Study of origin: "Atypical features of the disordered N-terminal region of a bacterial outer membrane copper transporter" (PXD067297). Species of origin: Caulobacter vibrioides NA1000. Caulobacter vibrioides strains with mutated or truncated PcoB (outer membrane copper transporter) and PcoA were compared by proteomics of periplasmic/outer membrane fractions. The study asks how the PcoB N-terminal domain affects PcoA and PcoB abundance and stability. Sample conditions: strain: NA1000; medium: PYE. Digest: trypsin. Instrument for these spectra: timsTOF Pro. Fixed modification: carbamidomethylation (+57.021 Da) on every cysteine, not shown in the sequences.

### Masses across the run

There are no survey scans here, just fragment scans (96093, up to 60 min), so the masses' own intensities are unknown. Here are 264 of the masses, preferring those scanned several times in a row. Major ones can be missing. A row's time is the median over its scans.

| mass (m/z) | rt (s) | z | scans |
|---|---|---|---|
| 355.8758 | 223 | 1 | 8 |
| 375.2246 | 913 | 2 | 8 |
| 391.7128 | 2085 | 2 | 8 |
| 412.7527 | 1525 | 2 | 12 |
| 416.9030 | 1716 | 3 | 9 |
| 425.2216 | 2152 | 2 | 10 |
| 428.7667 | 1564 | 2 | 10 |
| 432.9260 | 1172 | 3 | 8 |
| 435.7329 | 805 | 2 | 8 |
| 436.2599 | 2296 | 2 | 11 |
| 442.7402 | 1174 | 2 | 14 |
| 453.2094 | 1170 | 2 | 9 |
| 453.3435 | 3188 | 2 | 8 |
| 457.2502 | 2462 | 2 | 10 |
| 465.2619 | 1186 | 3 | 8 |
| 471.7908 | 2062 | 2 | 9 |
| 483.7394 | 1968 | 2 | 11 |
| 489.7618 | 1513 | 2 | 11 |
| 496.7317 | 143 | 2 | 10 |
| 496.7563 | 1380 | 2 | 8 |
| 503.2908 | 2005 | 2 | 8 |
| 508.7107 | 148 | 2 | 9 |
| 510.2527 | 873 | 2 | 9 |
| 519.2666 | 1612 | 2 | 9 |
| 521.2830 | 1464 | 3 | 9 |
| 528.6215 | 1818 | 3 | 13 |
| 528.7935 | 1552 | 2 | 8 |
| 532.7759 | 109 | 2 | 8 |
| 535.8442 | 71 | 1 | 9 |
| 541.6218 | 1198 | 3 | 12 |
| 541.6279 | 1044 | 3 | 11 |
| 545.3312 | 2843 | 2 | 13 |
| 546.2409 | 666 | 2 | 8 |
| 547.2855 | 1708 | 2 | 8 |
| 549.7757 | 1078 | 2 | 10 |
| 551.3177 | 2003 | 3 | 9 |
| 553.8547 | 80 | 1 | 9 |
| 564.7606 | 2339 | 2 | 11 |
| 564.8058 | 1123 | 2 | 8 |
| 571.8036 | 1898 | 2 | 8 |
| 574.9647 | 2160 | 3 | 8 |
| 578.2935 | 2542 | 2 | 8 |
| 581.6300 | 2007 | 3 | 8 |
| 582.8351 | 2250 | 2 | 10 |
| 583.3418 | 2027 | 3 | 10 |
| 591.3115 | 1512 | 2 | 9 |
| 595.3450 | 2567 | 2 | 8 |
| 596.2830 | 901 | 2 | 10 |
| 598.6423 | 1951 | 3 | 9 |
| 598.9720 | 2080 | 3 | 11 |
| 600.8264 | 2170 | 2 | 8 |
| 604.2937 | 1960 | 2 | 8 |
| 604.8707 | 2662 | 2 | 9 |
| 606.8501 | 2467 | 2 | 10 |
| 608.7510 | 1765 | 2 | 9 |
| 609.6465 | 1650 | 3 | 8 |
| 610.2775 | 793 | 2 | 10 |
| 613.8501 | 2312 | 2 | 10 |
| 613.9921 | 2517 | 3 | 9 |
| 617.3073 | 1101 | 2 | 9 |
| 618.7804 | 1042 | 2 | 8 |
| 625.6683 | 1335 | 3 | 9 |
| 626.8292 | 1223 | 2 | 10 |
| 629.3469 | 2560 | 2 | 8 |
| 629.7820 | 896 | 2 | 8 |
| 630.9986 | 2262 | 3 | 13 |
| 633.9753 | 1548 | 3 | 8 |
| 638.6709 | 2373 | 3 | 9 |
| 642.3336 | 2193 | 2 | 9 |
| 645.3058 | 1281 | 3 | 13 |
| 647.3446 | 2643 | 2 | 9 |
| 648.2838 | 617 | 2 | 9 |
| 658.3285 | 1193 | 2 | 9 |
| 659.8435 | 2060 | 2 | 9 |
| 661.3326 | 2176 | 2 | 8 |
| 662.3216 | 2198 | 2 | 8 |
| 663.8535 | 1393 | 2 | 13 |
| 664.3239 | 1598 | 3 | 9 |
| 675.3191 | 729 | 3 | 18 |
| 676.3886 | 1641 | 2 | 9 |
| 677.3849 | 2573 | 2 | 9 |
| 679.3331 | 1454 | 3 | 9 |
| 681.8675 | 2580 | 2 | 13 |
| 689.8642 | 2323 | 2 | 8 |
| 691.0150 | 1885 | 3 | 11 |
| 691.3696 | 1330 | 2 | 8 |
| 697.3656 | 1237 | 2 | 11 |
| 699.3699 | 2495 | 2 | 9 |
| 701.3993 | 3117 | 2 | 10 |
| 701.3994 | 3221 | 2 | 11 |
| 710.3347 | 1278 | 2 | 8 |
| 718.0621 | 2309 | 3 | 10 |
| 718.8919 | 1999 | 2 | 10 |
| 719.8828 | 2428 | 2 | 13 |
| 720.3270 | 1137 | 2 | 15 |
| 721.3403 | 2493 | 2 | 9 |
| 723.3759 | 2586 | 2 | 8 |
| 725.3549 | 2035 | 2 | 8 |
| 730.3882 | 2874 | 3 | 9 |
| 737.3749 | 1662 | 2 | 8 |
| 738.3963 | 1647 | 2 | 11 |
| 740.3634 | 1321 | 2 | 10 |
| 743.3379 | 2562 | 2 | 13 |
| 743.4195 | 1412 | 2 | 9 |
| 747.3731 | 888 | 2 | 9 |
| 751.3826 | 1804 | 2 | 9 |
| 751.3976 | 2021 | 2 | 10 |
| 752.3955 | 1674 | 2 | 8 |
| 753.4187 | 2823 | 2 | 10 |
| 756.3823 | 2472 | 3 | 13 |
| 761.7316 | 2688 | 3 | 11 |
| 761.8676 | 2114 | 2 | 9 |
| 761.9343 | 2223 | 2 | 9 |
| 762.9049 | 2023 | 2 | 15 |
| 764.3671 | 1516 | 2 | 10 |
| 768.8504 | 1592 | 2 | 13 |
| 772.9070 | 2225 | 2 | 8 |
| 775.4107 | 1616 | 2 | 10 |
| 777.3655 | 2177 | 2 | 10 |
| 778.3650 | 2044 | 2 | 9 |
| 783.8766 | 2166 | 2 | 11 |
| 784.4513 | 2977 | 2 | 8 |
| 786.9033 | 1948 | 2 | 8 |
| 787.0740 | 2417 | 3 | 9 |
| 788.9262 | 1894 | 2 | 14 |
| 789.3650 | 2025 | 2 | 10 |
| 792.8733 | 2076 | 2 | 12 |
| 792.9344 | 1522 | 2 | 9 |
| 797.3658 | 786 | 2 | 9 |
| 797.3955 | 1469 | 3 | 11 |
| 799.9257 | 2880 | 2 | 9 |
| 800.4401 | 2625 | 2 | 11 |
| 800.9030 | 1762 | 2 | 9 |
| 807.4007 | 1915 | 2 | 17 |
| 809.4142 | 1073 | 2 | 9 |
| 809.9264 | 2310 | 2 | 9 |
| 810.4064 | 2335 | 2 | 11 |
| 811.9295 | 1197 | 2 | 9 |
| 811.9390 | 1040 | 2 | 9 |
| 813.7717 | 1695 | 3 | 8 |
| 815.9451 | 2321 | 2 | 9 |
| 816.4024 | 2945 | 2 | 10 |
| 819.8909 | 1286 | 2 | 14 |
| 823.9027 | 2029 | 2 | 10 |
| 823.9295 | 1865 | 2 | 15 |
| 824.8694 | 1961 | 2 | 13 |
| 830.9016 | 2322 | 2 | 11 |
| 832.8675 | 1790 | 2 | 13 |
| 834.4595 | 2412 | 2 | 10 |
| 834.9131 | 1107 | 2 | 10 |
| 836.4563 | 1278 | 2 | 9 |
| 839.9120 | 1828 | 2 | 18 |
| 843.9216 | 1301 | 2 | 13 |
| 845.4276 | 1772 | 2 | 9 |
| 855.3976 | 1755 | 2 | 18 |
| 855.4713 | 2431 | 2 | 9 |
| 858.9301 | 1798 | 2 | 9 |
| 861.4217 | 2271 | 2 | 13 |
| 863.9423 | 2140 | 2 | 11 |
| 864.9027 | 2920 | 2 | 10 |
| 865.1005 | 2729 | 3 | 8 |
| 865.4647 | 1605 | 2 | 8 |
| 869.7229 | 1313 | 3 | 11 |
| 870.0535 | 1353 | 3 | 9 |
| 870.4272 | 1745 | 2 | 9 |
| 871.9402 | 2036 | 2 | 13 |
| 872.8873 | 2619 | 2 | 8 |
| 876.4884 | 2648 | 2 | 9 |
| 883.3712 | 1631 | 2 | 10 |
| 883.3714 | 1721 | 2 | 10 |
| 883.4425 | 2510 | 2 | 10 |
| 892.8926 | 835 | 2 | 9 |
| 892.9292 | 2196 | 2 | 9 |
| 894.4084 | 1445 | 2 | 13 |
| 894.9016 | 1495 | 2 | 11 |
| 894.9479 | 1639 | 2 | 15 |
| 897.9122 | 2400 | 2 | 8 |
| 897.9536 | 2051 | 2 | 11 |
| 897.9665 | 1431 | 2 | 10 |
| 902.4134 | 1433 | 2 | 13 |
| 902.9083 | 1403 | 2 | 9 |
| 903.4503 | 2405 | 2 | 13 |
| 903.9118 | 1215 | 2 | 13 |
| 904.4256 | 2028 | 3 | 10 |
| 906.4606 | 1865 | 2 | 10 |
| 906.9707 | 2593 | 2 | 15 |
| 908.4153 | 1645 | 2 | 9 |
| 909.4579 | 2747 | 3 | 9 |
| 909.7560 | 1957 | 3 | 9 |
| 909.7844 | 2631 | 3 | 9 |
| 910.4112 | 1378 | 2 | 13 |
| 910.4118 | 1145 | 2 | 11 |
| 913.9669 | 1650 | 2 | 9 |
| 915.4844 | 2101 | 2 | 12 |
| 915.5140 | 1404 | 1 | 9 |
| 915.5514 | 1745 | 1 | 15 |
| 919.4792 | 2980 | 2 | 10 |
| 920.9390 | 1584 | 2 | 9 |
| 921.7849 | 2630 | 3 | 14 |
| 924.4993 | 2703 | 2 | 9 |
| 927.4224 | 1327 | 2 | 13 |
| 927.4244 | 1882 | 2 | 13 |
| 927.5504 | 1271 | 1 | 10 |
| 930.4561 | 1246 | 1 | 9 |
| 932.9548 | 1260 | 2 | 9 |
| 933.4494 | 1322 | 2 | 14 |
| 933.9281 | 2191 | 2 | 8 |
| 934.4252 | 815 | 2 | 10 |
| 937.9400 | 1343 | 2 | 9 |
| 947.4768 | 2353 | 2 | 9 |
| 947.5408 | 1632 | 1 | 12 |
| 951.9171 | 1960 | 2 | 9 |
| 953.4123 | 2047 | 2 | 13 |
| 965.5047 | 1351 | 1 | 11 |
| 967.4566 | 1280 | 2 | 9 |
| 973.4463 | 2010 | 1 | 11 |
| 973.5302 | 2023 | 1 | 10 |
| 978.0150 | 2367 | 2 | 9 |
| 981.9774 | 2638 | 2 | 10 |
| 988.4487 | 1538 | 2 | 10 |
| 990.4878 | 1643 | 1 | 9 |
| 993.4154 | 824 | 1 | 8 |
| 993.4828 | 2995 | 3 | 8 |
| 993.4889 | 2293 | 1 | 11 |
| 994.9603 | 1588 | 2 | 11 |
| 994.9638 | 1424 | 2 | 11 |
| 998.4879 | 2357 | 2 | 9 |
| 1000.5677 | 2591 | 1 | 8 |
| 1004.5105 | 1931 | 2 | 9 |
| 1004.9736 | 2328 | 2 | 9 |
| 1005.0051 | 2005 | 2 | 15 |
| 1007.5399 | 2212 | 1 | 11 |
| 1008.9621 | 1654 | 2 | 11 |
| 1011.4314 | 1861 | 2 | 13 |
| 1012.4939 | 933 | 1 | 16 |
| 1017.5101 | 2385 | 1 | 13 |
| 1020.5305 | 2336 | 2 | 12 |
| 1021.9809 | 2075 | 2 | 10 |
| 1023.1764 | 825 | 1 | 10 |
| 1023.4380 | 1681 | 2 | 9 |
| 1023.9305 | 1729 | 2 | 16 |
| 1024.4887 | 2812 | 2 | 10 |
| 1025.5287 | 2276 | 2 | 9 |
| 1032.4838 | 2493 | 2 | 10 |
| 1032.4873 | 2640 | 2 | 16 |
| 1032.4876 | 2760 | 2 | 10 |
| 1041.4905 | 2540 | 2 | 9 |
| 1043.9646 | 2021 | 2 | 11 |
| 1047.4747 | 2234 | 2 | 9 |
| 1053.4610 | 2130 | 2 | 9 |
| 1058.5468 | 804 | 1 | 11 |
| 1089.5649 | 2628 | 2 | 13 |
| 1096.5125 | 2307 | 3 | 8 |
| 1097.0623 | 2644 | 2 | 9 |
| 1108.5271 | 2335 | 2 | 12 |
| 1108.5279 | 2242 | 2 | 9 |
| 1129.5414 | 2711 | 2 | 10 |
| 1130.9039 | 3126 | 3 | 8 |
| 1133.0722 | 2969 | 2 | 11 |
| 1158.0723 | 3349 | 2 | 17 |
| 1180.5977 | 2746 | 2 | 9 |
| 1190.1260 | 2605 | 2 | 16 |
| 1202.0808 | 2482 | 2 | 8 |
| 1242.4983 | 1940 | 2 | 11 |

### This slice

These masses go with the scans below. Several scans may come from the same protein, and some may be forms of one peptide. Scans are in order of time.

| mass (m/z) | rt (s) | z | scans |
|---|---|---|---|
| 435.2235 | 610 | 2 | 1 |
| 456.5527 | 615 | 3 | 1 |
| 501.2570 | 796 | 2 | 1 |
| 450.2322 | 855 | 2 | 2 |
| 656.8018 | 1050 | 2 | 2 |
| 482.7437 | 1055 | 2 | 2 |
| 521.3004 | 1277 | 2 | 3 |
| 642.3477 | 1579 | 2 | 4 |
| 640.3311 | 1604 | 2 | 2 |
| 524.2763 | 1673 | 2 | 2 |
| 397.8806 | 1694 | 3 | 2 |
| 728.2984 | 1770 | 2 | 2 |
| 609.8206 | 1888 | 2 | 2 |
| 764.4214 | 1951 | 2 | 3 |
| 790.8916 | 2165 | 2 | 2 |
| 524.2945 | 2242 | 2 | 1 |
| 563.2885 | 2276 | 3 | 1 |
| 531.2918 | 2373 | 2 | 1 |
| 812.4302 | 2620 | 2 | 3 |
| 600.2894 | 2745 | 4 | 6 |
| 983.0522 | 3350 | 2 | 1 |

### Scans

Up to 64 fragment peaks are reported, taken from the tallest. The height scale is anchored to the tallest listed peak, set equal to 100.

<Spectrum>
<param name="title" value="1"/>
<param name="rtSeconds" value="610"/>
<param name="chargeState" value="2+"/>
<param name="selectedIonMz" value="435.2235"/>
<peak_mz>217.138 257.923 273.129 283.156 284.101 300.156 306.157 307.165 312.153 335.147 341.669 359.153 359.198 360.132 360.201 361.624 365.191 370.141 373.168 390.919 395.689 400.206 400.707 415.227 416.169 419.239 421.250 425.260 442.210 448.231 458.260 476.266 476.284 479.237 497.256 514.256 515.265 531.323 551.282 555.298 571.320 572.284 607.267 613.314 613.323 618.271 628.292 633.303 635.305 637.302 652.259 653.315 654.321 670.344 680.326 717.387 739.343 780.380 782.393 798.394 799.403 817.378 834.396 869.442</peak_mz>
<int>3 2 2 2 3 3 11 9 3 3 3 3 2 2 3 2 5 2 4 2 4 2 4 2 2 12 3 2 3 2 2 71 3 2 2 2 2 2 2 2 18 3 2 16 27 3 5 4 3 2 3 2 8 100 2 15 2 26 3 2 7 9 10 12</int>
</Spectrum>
Interpreted peaks:
| m/z | ion |
|---|---|
| 306.157 | y2 |
| 419.239 | y3 |
| 476.266 | y4 |
| 613.323 | y5 |
| 307.165 | y5++ |
| 670.344 | y6 |
| 798.394 | y7 |
| 653.315 | y6-NH3 |
| 869.442 | parent |
| 365.191 | GHGL internal |
First choice: AQGHGLMR
Certainty: 0.99
Not ruled out: n/a
From: Acetylornithine aminotransferase 1 (argD1, Q9AAL3)

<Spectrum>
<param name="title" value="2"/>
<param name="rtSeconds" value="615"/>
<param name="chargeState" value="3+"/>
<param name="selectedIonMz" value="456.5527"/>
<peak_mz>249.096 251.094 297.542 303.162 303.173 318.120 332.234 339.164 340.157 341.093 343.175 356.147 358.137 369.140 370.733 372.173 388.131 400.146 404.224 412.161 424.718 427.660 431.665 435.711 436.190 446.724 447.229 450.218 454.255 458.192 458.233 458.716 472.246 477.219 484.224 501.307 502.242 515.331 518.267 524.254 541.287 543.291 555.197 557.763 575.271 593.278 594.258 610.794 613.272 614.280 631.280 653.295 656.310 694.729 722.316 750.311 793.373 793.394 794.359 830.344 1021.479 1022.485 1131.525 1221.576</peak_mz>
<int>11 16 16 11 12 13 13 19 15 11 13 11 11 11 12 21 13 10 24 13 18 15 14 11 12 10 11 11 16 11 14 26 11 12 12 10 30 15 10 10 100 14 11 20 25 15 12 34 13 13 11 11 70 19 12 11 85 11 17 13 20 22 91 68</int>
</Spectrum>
Interpreted peaks:
| m/z | ion |
|---|---|
| 303.173 | y3 |
| 404.224 | y4 |
| 541.287 | y5 |
| 656.310 | y6 |
| 793.373 | y7 |
| 446.724 | y8++ |
| 1021.479 | y9 |
| 575.271 | y10++ |
| 610.794 | y11++ |
| 524.254 | y5-NH3 |
| 502.242 | y9-H2O++ |
| 1131.525 | y10-H2O |
| 447.229 | y8++ iso1 |
| 1022.485 | y9 iso1 |
First choice: FAQEVHDHTAGR
Certainty: 0.99
Not ruled out: n/a
From: Patatin family phospholipase domain protein (CCNA_02996, A0A0H3CAH3)

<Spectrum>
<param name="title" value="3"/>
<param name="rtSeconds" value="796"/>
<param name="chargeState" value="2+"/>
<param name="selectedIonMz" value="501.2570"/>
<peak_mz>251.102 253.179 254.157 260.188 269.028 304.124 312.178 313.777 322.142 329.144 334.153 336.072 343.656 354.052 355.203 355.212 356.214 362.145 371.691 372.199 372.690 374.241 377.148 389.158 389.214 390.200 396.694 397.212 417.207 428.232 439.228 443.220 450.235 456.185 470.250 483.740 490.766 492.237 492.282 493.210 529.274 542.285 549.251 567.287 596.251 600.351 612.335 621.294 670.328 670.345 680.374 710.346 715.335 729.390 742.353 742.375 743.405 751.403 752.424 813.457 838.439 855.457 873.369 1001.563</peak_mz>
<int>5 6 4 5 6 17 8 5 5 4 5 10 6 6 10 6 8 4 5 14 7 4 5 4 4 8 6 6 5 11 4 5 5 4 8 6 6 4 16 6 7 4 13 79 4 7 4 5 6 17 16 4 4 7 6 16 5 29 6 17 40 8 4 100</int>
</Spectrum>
Interpreted peaks:
| m/z | ion |
|---|---|
| 355.212 | y3 |
| 567.287 | y5 |
| 680.374 | y6 |
| 751.403 | y7 |
| 838.439 | y8 |
| 251.102 | b2 |
| 322.142 | b3 |
| 304.124 | b3-H2O |
| 417.207 | b4-H2O |
First choice: YSAIPDHAK
Certainty: 0.99
Not ruled out: n/a
From: Patatin family phospholipase domain protein (CCNA_02996, A0A0H3CAH3)

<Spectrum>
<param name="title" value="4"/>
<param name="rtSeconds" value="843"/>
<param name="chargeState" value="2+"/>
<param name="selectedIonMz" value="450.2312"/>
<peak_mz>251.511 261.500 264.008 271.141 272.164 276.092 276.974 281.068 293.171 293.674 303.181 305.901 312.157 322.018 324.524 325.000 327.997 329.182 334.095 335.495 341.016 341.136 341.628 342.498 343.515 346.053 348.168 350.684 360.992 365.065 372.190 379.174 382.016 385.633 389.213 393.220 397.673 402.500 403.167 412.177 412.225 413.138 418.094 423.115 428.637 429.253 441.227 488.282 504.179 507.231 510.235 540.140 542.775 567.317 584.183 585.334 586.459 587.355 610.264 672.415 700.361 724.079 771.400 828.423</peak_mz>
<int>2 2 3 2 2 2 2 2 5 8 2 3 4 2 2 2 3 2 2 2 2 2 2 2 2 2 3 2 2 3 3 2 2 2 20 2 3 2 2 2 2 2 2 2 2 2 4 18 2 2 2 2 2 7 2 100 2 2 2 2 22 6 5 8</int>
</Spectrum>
Interpreted peaks:
| m/z | ion |
|---|---|
| 389.213 | y3 |
| 488.282 | y4 |
| 585.334 | y5 |
| 293.171 | y5++ |
| 700.361 | y6 |
| 350.684 | y6++ |
| 771.400 | y7 |
| 828.423 | y8 |
| 372.190 | y3-NH3 |
| 441.227 | parent-H2O++ |
| 312.157 | DPV internal |
First choice: AGADPVVDR
Certainty: 0.99
Not ruled out: n/a
From: Flagellum-specific ATP synthase (fliI, B8H363)

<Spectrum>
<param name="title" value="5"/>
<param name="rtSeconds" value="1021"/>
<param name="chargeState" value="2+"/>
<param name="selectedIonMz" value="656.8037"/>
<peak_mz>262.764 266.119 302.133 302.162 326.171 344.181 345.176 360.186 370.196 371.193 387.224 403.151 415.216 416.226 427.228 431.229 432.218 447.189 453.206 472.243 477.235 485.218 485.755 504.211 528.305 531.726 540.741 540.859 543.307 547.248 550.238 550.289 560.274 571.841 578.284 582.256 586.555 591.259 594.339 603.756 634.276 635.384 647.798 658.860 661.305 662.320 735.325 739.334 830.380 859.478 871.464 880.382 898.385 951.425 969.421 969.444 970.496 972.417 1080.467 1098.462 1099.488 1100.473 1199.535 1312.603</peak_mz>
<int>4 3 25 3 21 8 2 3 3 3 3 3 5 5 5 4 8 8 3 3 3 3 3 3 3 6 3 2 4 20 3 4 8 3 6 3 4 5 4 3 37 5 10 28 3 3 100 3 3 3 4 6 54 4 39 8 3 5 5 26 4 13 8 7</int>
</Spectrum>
Interpreted peaks:
| m/z | ion |
|---|---|
| 432.218 | y4 |
| 547.248 | y5 |
| 634.276 | y6 |
| 735.325 | y7 |
| 898.385 | y8 |
| 969.421 | y9 |
| 485.218 | y9++ |
| 1098.462 | y10 |
| 1199.535 | y11 |
| 344.181 | b3 |
| 415.216 | b4 |
| 578.284 | b5 |
| 880.382 | y8-H2O |
| 951.425 | y9-H2O |
| 1080.467 | y10-H2O |
| 540.741 | y10-H2O++ |
| 591.259 | y11-H2O++ |
| 326.171 | b3-H2O |
| 560.274 | b5-H2O |
| 387.224 | a4 |
| 550.289 | a5 |
| 647.798 | parent-H2O++ |
| 1312.603 | parent |
| 302.133 | TEA internal |
First choice: LTEAYTSDAADR
Certainty: 0.99
Not ruled out: n/a
From: Patatin family phospholipase domain protein (CCNA_02996, A0A0H3CAH3)

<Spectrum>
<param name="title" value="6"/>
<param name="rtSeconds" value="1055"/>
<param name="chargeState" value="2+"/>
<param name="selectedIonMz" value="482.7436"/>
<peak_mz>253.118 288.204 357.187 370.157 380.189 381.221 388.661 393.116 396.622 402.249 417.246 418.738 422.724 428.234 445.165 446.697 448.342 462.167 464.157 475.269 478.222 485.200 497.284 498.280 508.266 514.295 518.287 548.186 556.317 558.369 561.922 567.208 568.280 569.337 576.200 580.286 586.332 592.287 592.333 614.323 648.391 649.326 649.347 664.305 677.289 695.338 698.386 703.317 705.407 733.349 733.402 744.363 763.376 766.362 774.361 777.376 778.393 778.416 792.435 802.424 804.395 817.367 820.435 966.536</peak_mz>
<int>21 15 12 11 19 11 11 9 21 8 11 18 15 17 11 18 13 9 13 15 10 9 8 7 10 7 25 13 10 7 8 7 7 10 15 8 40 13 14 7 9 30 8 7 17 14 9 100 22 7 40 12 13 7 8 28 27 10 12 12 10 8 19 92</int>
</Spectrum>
Interpreted peaks: no ion series assigned
First choice: no reliable match

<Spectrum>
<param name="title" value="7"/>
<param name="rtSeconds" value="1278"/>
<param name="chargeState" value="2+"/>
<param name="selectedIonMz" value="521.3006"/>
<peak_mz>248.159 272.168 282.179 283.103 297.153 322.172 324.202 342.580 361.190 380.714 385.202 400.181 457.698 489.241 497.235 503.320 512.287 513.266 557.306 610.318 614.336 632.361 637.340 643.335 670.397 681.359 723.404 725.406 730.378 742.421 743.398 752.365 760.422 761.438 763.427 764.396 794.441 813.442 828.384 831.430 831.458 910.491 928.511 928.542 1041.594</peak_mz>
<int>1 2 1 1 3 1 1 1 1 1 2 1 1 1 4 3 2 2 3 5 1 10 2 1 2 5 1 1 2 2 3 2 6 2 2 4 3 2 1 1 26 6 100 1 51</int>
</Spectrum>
Interpreted peaks:
| m/z | ion |
|---|---|
| 248.159 | y2 |
| 503.320 | y5 |
| 632.361 | y6 |
| 760.422 | y7 |
| 380.714 | y7++ |
| 831.458 | y8 |
| 928.511 | y9 |
| 282.179 | b3 |
| 610.318 | b6 |
| 723.404 | b7 |
| 794.441 | b8 |
| 743.398 | y7-NH3 |
| 813.442 | y8-H2O |
| 910.491 | y9-H2O |
| 1041.594 | parent |
| 297.153 | PAQ internal |
| 400.181 | AQEA internal |
| 497.235 | PAQEA internal |
First choice: LPAQEALATK
Certainty: 0.99
Not ruled out: n/a
From: Acetylornithine aminotransferase 1 (argD1, Q9AAL3)

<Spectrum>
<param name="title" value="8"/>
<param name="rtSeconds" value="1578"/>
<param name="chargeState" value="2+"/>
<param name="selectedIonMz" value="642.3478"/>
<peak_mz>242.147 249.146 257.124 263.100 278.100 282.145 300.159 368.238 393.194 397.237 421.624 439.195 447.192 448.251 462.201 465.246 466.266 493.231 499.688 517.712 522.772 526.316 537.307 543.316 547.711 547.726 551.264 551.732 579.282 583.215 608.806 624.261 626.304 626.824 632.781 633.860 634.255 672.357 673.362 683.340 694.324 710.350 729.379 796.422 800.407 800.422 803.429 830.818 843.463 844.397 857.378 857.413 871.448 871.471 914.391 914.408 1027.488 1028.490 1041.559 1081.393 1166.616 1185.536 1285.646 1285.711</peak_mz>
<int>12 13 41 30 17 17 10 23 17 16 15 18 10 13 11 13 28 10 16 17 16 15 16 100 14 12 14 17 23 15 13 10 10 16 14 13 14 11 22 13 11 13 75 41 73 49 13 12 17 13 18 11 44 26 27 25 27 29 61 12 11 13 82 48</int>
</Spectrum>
Interpreted peaks:
| m/z | ion |
|---|---|
| 543.316 | y5 |
| 672.357 | y6 |
| 729.379 | y7 |
| 800.422 | y8 |
| 871.448 | y9 |
| 1041.559 | y11 |
| 300.159 | b3 |
| 282.145 | b3-H2O |
| 466.266 | b5-H2O |
| 537.307 | b6-H2O |
First choice: EIGLAAGEPPTTK
Certainty: 0.99
Not ruled out: n/a
From: Flagellum-specific ATP synthase (fliI, B8H363)
Likely co-fragmented peptide: NAALGYATESMR (2+, m/z 642.30): b3 257.124, y3 393.194, y6 694.324, y8 914.408, y9 1027.488

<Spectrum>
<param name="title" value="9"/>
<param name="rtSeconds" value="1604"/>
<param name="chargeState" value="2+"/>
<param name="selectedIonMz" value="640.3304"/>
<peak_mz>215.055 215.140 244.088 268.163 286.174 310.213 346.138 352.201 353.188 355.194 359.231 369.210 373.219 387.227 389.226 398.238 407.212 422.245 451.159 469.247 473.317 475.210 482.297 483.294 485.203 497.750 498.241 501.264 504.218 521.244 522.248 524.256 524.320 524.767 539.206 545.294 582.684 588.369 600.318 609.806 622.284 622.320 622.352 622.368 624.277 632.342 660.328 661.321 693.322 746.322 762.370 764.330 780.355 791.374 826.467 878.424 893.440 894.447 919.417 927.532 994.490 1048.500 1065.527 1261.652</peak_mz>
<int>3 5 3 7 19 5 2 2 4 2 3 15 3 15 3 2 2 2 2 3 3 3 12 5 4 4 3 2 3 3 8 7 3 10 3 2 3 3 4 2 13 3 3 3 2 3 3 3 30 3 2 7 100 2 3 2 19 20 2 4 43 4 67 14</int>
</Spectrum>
Interpreted peaks:
| m/z | ion |
|---|---|
| 521.244 | y4 |
| 622.284 | y5 |
| 693.322 | y6 |
| 780.355 | y7 |
| 893.440 | y8 |
| 994.490 | y9 |
| 497.750 | y9++ |
| 1065.527 | y10 |
| 215.140 | b2 |
| 286.174 | b3 |
| 387.227 | b4 |
| 504.218 | y4-NH3 |
| 1048.500 | y10-NH3 |
| 524.256 | y10-H2O++ |
| 268.163 | b3-H2O |
| 369.210 | b4-H2O |
| 482.297 | b5-H2O |
| 359.231 | a4 |
| 894.447 | y8 iso1 |
First choice: TLATISATDQMK
Certainty: 0.99
Not ruled out: n/a
From: Acetylornithine aminotransferase 1 (argD1, Q9AAL3)

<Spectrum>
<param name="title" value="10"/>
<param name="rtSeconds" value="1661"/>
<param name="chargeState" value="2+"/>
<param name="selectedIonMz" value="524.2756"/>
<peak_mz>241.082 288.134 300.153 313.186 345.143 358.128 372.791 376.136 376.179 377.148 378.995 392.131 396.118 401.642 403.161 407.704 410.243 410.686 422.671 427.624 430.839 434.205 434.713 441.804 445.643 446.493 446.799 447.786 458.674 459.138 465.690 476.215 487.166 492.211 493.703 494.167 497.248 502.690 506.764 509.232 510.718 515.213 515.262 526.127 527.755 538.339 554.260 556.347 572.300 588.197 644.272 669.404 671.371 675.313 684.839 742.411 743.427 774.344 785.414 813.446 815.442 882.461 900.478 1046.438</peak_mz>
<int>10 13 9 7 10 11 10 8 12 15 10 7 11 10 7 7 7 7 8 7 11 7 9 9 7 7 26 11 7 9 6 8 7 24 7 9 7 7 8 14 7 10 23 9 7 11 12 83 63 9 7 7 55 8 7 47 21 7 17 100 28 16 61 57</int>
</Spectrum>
Interpreted peaks:
| m/z | ion |
|---|---|
| 556.347 | y6 |
| 671.371 | y7 |
| 742.411 | y8 |
| 813.446 | y9 |
| 900.478 | y10 |
| 492.211 | b5 |
| 882.461 | y10-H2O |
| 288.134 | b3-H2O |
| 313.186 | AAGL internal |
| 345.143 | SAAD internal |
| 410.243 | PAAGL internal |
First choice: FSAADPAAGLK
Certainty: 0.99
Not ruled out: n/a
From: Patatin family phospholipase domain protein (CCNA_02996, A0A0H3CAH3)

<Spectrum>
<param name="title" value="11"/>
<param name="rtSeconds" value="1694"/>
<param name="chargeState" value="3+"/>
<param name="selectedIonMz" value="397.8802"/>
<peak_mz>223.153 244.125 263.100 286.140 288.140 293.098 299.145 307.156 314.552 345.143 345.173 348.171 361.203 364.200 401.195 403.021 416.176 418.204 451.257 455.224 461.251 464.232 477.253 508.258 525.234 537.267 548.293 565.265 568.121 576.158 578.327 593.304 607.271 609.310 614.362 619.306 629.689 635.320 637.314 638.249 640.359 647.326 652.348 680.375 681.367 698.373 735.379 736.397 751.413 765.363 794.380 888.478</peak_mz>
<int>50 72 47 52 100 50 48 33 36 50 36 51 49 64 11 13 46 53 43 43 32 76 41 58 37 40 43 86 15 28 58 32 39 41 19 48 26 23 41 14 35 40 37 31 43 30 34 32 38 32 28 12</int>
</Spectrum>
Interpreted peaks: no ion series assigned
First choice: unassigned

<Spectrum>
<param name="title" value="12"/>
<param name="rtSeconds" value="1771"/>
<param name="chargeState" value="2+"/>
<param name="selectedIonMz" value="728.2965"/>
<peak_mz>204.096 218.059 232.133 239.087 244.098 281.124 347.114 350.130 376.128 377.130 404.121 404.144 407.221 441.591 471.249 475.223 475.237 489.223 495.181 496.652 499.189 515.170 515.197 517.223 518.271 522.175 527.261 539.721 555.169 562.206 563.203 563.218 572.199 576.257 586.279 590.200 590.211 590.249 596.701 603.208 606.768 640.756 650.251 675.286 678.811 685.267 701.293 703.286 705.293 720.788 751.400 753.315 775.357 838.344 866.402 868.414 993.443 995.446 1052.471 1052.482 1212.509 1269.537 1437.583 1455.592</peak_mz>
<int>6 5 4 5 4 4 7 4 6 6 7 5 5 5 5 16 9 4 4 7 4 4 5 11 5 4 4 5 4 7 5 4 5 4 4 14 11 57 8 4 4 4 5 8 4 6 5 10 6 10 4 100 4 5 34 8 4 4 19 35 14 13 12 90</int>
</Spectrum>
Interpreted peaks:
| m/z | ion |
|---|---|
| 475.223 | y4 |
| 590.249 | y5 |
| 753.315 | y6 |
| 866.402 | y7 |
| 1052.482 | y8 |
| 1212.509 | y9 |
| 606.768 | y9++ |
| 1269.537 | y10 |
| 404.121 | b4 |
| 590.200 | b5 |
| 703.286 | b6 |
| 572.199 | b5-H2O |
| 685.267 | b6-H2O |
| 376.128 | a4 |
| 562.206 | a5 |
| 1455.592 | parent |
| 218.059 | GC internal |
| 347.114 | CW internal |
| 517.223 | GCWL internal |
First choice: GEGCWLYDQDGR
Certainty: 0.90
Not ruled out: n/a
From: Acetylornithine aminotransferase 1 (argD1, Q9AAL3)

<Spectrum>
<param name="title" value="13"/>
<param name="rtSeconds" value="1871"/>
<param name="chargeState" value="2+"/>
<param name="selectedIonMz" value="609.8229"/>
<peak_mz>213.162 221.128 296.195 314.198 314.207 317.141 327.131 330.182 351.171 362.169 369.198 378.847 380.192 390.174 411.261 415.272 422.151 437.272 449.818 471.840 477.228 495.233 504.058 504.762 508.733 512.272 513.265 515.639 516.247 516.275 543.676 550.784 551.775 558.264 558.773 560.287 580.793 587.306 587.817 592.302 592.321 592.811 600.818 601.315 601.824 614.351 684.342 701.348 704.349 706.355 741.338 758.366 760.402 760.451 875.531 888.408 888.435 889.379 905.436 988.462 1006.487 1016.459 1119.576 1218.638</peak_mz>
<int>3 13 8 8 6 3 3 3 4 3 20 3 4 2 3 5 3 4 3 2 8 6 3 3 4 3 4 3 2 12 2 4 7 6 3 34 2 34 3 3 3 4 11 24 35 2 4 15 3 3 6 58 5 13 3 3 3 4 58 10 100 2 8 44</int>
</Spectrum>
Interpreted peaks:
| m/z | ion |
|---|---|
| 369.198 | y3 |
| 516.275 | y4 |
| 587.306 | y5 |
| 701.348 | y6 |
| 351.171 | y6++ |
| 758.366 | y7 |
| 905.436 | y8 |
| 1006.487 | y9 |
| 1119.576 | y10 |
| 560.287 | y10++ |
| 213.162 | b2 |
| 314.207 | b3 |
| 741.338 | y7-NH3 |
| 888.408 | y8-NH3 |
| 988.462 | y9-H2O |
| 495.233 | y9-NH3++ |
| 551.775 | y10-NH3++ |
| 296.195 | b3-H2O |
| 600.818 | parent-H2O++ |
| 601.315 | parent-NH3++ |
| 1218.638 | parent |
| 390.174 | FGNA internal |
First choice: VLTFGNAFHGR
Certainty: 0.99
Not ruled out: n/a
From: Acetylornithine aminotransferase 1 (argD1, Q9AAL3)

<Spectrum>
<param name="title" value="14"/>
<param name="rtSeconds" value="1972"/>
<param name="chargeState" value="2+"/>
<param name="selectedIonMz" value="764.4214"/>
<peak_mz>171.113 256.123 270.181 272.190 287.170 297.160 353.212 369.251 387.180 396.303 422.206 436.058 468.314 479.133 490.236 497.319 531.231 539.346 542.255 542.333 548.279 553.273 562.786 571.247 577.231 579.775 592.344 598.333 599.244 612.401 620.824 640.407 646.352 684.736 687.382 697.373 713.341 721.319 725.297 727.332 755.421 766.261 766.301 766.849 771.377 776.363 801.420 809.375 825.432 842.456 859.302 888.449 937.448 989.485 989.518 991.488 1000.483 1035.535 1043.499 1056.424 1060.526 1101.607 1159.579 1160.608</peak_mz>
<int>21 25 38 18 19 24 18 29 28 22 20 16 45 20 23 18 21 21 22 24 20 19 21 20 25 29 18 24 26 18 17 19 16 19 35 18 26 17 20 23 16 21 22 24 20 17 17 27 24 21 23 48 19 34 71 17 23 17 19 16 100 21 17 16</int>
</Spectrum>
Interpreted peaks:
| m/z | ion |
|---|---|
| 801.420 | y7 |
| 888.449 | y8 |
| 989.485 | y9 |
| 1060.526 | y10 |
| 1159.579 | y11 |
| 171.113 | b2 |
| 270.181 | b3 |
| 369.251 | b4 |
| 468.314 | b5 |
| 539.346 | b6 |
| 640.407 | b7 |
| 842.456 | b9 |
| 1043.499 | y10-NH3 |
| 620.824 | y12-H2O++ |
| 755.421 | parent-H2O++ |
First choice: AVVVVATSDEPALTR
Certainty: 0.99
Not ruled out: n/a
From: Flagellum-specific ATP synthase (fliI, B8H363)

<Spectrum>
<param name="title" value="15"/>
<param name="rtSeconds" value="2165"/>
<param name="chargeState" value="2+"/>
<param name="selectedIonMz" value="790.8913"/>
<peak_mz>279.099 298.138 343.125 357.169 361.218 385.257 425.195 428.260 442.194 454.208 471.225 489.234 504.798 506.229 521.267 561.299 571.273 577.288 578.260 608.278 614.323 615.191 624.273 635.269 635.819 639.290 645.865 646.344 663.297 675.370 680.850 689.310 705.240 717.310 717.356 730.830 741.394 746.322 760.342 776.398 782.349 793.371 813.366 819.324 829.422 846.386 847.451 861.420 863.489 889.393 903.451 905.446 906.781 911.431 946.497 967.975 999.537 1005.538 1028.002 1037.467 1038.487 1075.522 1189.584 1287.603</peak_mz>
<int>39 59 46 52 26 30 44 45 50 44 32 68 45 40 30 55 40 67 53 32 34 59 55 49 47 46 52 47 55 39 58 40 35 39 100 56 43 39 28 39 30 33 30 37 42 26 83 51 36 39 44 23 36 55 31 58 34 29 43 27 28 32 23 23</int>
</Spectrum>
Interpreted peaks:
| m/z | ion |
|---|---|
| 675.370 | y6 |
| 776.398 | y7 |
| 847.451 | y8 |
| 946.497 | y9 |
| 1189.584 | y11 |
| 279.099 | b2 |
| 506.229 | b4 |
| 635.269 | b5 |
| 829.422 | y8-H2O |
| 717.310 | b6-NH3 |
| 889.393 | b8-NH3 |
First choice: YDLNEVATPQGFAR
Certainty: 0.99
Not ruled out: n/a
From: NAD-dependent protein deacylase (cobB, Q9A2S6)

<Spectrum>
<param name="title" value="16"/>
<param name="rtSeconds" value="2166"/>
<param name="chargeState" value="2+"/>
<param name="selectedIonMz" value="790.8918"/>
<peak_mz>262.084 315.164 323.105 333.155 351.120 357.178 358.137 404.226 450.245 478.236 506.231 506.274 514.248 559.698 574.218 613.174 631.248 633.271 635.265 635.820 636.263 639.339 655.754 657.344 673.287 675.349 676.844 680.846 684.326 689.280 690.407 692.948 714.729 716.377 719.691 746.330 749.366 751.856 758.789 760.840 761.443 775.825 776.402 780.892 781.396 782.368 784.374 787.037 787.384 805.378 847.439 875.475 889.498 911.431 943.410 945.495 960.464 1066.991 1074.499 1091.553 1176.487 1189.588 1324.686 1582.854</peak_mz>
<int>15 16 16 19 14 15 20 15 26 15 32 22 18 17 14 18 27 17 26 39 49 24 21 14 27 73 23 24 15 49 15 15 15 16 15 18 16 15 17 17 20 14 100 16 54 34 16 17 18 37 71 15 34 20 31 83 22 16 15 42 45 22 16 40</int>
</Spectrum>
Same precursor as scan 15 and at about the same time. The peaks in common include scan 15's b5, y7, y8 and y11.
Interpreted peaks:
| m/z | ion |
|---|---|
| 450.245 | y4 |
| 675.349 | y6 |
| 776.402 | y7 |
| 847.439 | y8 |
| 1189.588 | y11 |
| 635.265 | b5 |
| 805.378 | b7 |
| 782.368 | parent-NH3++ |
| 333.155 | QGF internal |
| 357.178 | LNE internal |
First choice: YDLNEVATPQGFAR
Certainty: 0.99
Not ruled out: n/a
From: NAD-dependent protein deacylase (cobB, Q9A2S6)

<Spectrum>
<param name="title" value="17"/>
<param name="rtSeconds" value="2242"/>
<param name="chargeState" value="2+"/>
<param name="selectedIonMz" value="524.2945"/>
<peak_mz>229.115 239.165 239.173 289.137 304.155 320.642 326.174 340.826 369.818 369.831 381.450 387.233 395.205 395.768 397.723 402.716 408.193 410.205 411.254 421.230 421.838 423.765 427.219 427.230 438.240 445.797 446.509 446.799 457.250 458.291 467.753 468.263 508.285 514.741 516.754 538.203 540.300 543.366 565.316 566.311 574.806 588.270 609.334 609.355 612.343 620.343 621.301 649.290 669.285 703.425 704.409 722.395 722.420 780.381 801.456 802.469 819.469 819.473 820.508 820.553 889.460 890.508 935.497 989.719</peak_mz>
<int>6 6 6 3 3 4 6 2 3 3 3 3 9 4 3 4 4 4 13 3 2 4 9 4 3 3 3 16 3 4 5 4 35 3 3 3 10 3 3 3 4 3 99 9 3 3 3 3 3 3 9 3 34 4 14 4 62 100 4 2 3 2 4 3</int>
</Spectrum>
Interpreted peaks:
| m/z | ion |
|---|---|
| 395.205 | y3 |
| 508.285 | y4 |
| 609.334 | y5 |
| 722.420 | y6 |
| 819.473 | y7 |
| 467.753 | y8++ |
| 229.115 | b2 |
| 326.174 | b3 |
| 540.300 | b5 |
| 704.409 | y6-H2O |
| 801.456 | y7-H2O |
| 427.219 | DPLT internal |
First choice: IDPLTIYGR
Certainty: 0.99
Not ruled out: n/a
From: Flagellum-specific ATP synthase (fliI, B8H363)

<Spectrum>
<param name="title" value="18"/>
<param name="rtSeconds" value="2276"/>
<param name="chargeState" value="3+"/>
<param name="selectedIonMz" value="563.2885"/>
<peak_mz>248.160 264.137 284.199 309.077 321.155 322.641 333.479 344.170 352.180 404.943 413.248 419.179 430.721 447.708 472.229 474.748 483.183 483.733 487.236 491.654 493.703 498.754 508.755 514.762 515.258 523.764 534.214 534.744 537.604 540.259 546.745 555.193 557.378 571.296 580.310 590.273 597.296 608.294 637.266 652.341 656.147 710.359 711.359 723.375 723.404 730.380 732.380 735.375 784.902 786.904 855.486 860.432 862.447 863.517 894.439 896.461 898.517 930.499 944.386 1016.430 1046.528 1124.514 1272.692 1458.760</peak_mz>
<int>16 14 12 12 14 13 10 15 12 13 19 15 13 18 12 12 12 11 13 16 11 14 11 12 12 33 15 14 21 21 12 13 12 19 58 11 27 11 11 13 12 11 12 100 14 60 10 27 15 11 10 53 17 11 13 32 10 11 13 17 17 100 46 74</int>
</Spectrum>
Interpreted peaks:
| m/z | ion |
|---|---|
| 652.341 | y5 |
| 723.375 | y6 |
| 860.432 | y7 |
| 430.721 | y7++ |
| 1046.528 | y8 |
| 523.764 | y8++ |
| 580.310 | y9++ |
| 1272.692 | y10 |
| 1458.760 | y12 |
| 321.155 | y2-NH3 |
| 514.762 | y8-H2O++ |
| 515.258 | y8-NH3++ |
| 571.296 | y9-H2O++ |
| 784.902 | y13-H2O++ |
First choice: TQADILWHASNLYR
Certainty: 0.99
Not ruled out: n/a
From: Acetylornithine aminotransferase 1 (argD1, Q9AAL3)

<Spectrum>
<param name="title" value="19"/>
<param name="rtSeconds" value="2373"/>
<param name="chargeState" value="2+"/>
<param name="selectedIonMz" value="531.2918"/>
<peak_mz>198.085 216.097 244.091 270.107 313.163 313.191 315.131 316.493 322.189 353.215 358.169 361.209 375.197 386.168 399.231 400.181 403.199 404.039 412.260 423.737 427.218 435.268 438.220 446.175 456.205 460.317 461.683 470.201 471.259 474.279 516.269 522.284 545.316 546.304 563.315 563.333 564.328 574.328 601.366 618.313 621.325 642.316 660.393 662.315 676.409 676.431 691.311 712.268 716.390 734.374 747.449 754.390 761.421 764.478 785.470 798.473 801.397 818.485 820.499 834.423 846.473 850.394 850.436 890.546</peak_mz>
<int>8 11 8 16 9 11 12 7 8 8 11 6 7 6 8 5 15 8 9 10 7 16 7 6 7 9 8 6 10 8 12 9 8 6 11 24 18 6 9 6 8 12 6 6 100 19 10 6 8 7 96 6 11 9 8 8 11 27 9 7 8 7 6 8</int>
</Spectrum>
Interpreted peaks:
| m/z | ion |
|---|---|
| 322.189 | y2 |
| 435.268 | y3 |
| 563.333 | y4 |
| 676.409 | y5 |
| 747.449 | y6 |
| 818.485 | y7 |
| 244.091 | b3 |
| 315.131 | b4 |
| 386.168 | b5 |
| 545.316 | y4-H2O |
| 546.304 | y4-NH3 |
| 216.097 | a3 |
| 358.169 | a5 |
| 522.284 | parent-H2O++ |
First choice: GDAAALQLFR
Certainty: 0.99
Not ruled out: n/a
From: Patatin family phospholipase domain protein (CCNA_02996, A0A0H3CAH3)

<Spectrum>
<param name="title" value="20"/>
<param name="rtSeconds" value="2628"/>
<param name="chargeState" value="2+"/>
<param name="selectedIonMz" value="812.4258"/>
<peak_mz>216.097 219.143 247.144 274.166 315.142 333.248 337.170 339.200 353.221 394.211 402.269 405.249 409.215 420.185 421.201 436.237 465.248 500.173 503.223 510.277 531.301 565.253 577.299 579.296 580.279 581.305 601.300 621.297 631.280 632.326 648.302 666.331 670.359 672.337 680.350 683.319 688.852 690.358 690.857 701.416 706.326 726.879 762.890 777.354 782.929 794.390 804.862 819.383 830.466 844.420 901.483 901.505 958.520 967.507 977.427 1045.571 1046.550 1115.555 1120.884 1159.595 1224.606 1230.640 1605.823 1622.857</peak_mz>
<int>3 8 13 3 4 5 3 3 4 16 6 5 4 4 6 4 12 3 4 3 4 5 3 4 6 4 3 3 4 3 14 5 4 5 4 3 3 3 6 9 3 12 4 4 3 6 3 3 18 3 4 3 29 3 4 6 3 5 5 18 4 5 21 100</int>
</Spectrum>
Interpreted peaks:
| m/z | ion |
|---|---|
| 402.269 | y4 |
| 701.416 | y7 |
| 830.466 | y8 |
| 901.505 | y9 |
| 958.520 | y10 |
| 1045.571 | y11 |
| 1159.595 | y12 |
| 1230.640 | y13 |
| 762.890 | y15++ |
| 247.144 | b2 |
| 394.211 | b3 |
| 465.248 | b4 |
| 579.296 | b5 |
| 666.331 | b6 |
| 794.390 | b8 |
| 680.350 | y14-H2O++ |
| 648.302 | b6-H2O |
| 706.326 | b7-NH3 |
| 777.354 | b8-NH3 |
| 977.427 | b10-NH3 |
| 216.097 | SGA internal |
First choice: VFFANSGAEAVEAAIK
Certainty: 0.99
Not ruled out: n/a
From: Acetylornithine aminotransferase 1 (argD1, Q9AAL3)

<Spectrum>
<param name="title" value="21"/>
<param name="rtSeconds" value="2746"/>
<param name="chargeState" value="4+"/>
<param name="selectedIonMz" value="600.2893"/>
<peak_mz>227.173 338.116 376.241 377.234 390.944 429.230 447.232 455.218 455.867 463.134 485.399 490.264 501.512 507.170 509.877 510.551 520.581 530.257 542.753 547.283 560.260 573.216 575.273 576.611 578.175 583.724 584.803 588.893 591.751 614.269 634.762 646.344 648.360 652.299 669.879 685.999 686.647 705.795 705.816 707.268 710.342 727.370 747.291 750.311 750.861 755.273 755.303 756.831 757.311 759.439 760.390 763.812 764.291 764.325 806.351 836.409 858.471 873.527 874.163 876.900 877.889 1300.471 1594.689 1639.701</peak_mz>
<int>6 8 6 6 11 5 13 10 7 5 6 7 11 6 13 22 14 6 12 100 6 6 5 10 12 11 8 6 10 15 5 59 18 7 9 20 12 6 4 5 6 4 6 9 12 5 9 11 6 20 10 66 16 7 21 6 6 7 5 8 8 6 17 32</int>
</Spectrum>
Interpreted peaks: no ion series assigned
First choice: not identified

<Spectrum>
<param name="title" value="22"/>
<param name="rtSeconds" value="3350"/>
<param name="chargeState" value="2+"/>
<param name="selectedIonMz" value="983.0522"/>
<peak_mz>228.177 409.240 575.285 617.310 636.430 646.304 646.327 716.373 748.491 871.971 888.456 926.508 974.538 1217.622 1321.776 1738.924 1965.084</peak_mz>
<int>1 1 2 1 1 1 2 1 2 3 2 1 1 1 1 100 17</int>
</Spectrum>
Interpreted peaks:
| m/z | ion |
|---|---|
| 575.285 | y5 |
| 646.304 | y6 |
| 888.456 | y8 |
| 1217.622 | y11 |
| 716.373 | y13++ |
| 1738.924 | y16 |
| 926.508 | y17++ |
| 748.491 | b7 |
| 974.538 | parent-NH3++ |
| 1965.084 | parent |
First choice: LLPPLTISELEIAEAEAR
Certainty: 0.90
Not ruled out: n/a
From: Acetylornithine aminotransferase 1 (argD1, Q9AAL3)

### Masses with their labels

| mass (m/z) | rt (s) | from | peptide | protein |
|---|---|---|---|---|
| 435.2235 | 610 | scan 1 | AQGHGLMR | argD1 |
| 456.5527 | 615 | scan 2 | FAQEVHDHTAGR | Patatin family phospholipase domain protein (A0A0H3CAH3) |
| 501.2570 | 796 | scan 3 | YSAIPDHAK | Patatin family phospholipase domain protein (A0A0H3CAH3) |
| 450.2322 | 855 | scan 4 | AGADPVVDR | fliI |
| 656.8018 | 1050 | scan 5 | LTEAYTSDAADR | Patatin family phospholipase domain protein (A0A0H3CAH3) |
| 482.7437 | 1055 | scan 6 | unassigned | - |
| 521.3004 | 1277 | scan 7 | LPAQEALATK | argD1 |
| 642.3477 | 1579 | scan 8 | EIGLAAGEPPTTK | fliI |
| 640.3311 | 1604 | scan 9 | TLATISATDQMK | argD1 |
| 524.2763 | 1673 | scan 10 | FSAADPAAGLK | Patatin family phospholipase domain protein (A0A0H3CAH3) |
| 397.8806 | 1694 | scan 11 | unassigned | - |
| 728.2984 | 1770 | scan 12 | GEGCWLYDQDGR | argD1 |
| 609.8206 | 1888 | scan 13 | VLTFGNAFHGR | argD1 |
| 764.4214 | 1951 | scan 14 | AVVVVATSDEPALTR | fliI |
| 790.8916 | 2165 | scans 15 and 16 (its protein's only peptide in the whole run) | YDLNEVATPQGFAR | cobB (rests on one peptide) |
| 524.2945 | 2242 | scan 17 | IDPLTIYGR | fliI |
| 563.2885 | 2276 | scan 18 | TQADILWHASNLYR | argD1 |
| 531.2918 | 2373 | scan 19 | GDAAALQLFR | Patatin family phospholipase domain protein (A0A0H3CAH3) |
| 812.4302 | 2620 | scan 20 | VFFANSGAEAVEAAIK | argD1 |
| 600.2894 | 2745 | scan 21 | unassigned | - |
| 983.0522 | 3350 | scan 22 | LLPPLTISELEIAEAEAR | argD1 |

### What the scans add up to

- Scans 1, 7, 9, 12, 13, 18, 20 and 22: 8 peptides of Acetylornithine aminotransferase 1 (argD1, Q9AAL3). These scans cover residues 18-29, 56-79, 89-104, 121-143, 323-330 and 362-379 of its 392 residues.
- Scans 2, 3, 5, 10 and 19: 5 peptides of Patatin family phospholipase domain protein (CCNA_02996, A0A0H3CAH3). These scans cover residues 45-67, 126-137, 208-217 and 335-343 of its 397 residues.
- Scans 4, 8, 14 and 17: 4 peptides of Flagellum-specific ATP synthase (fliI, B8H363). These scans cover residues 11-19, 214-228, 265-277 and 399-407 of its 444 residues.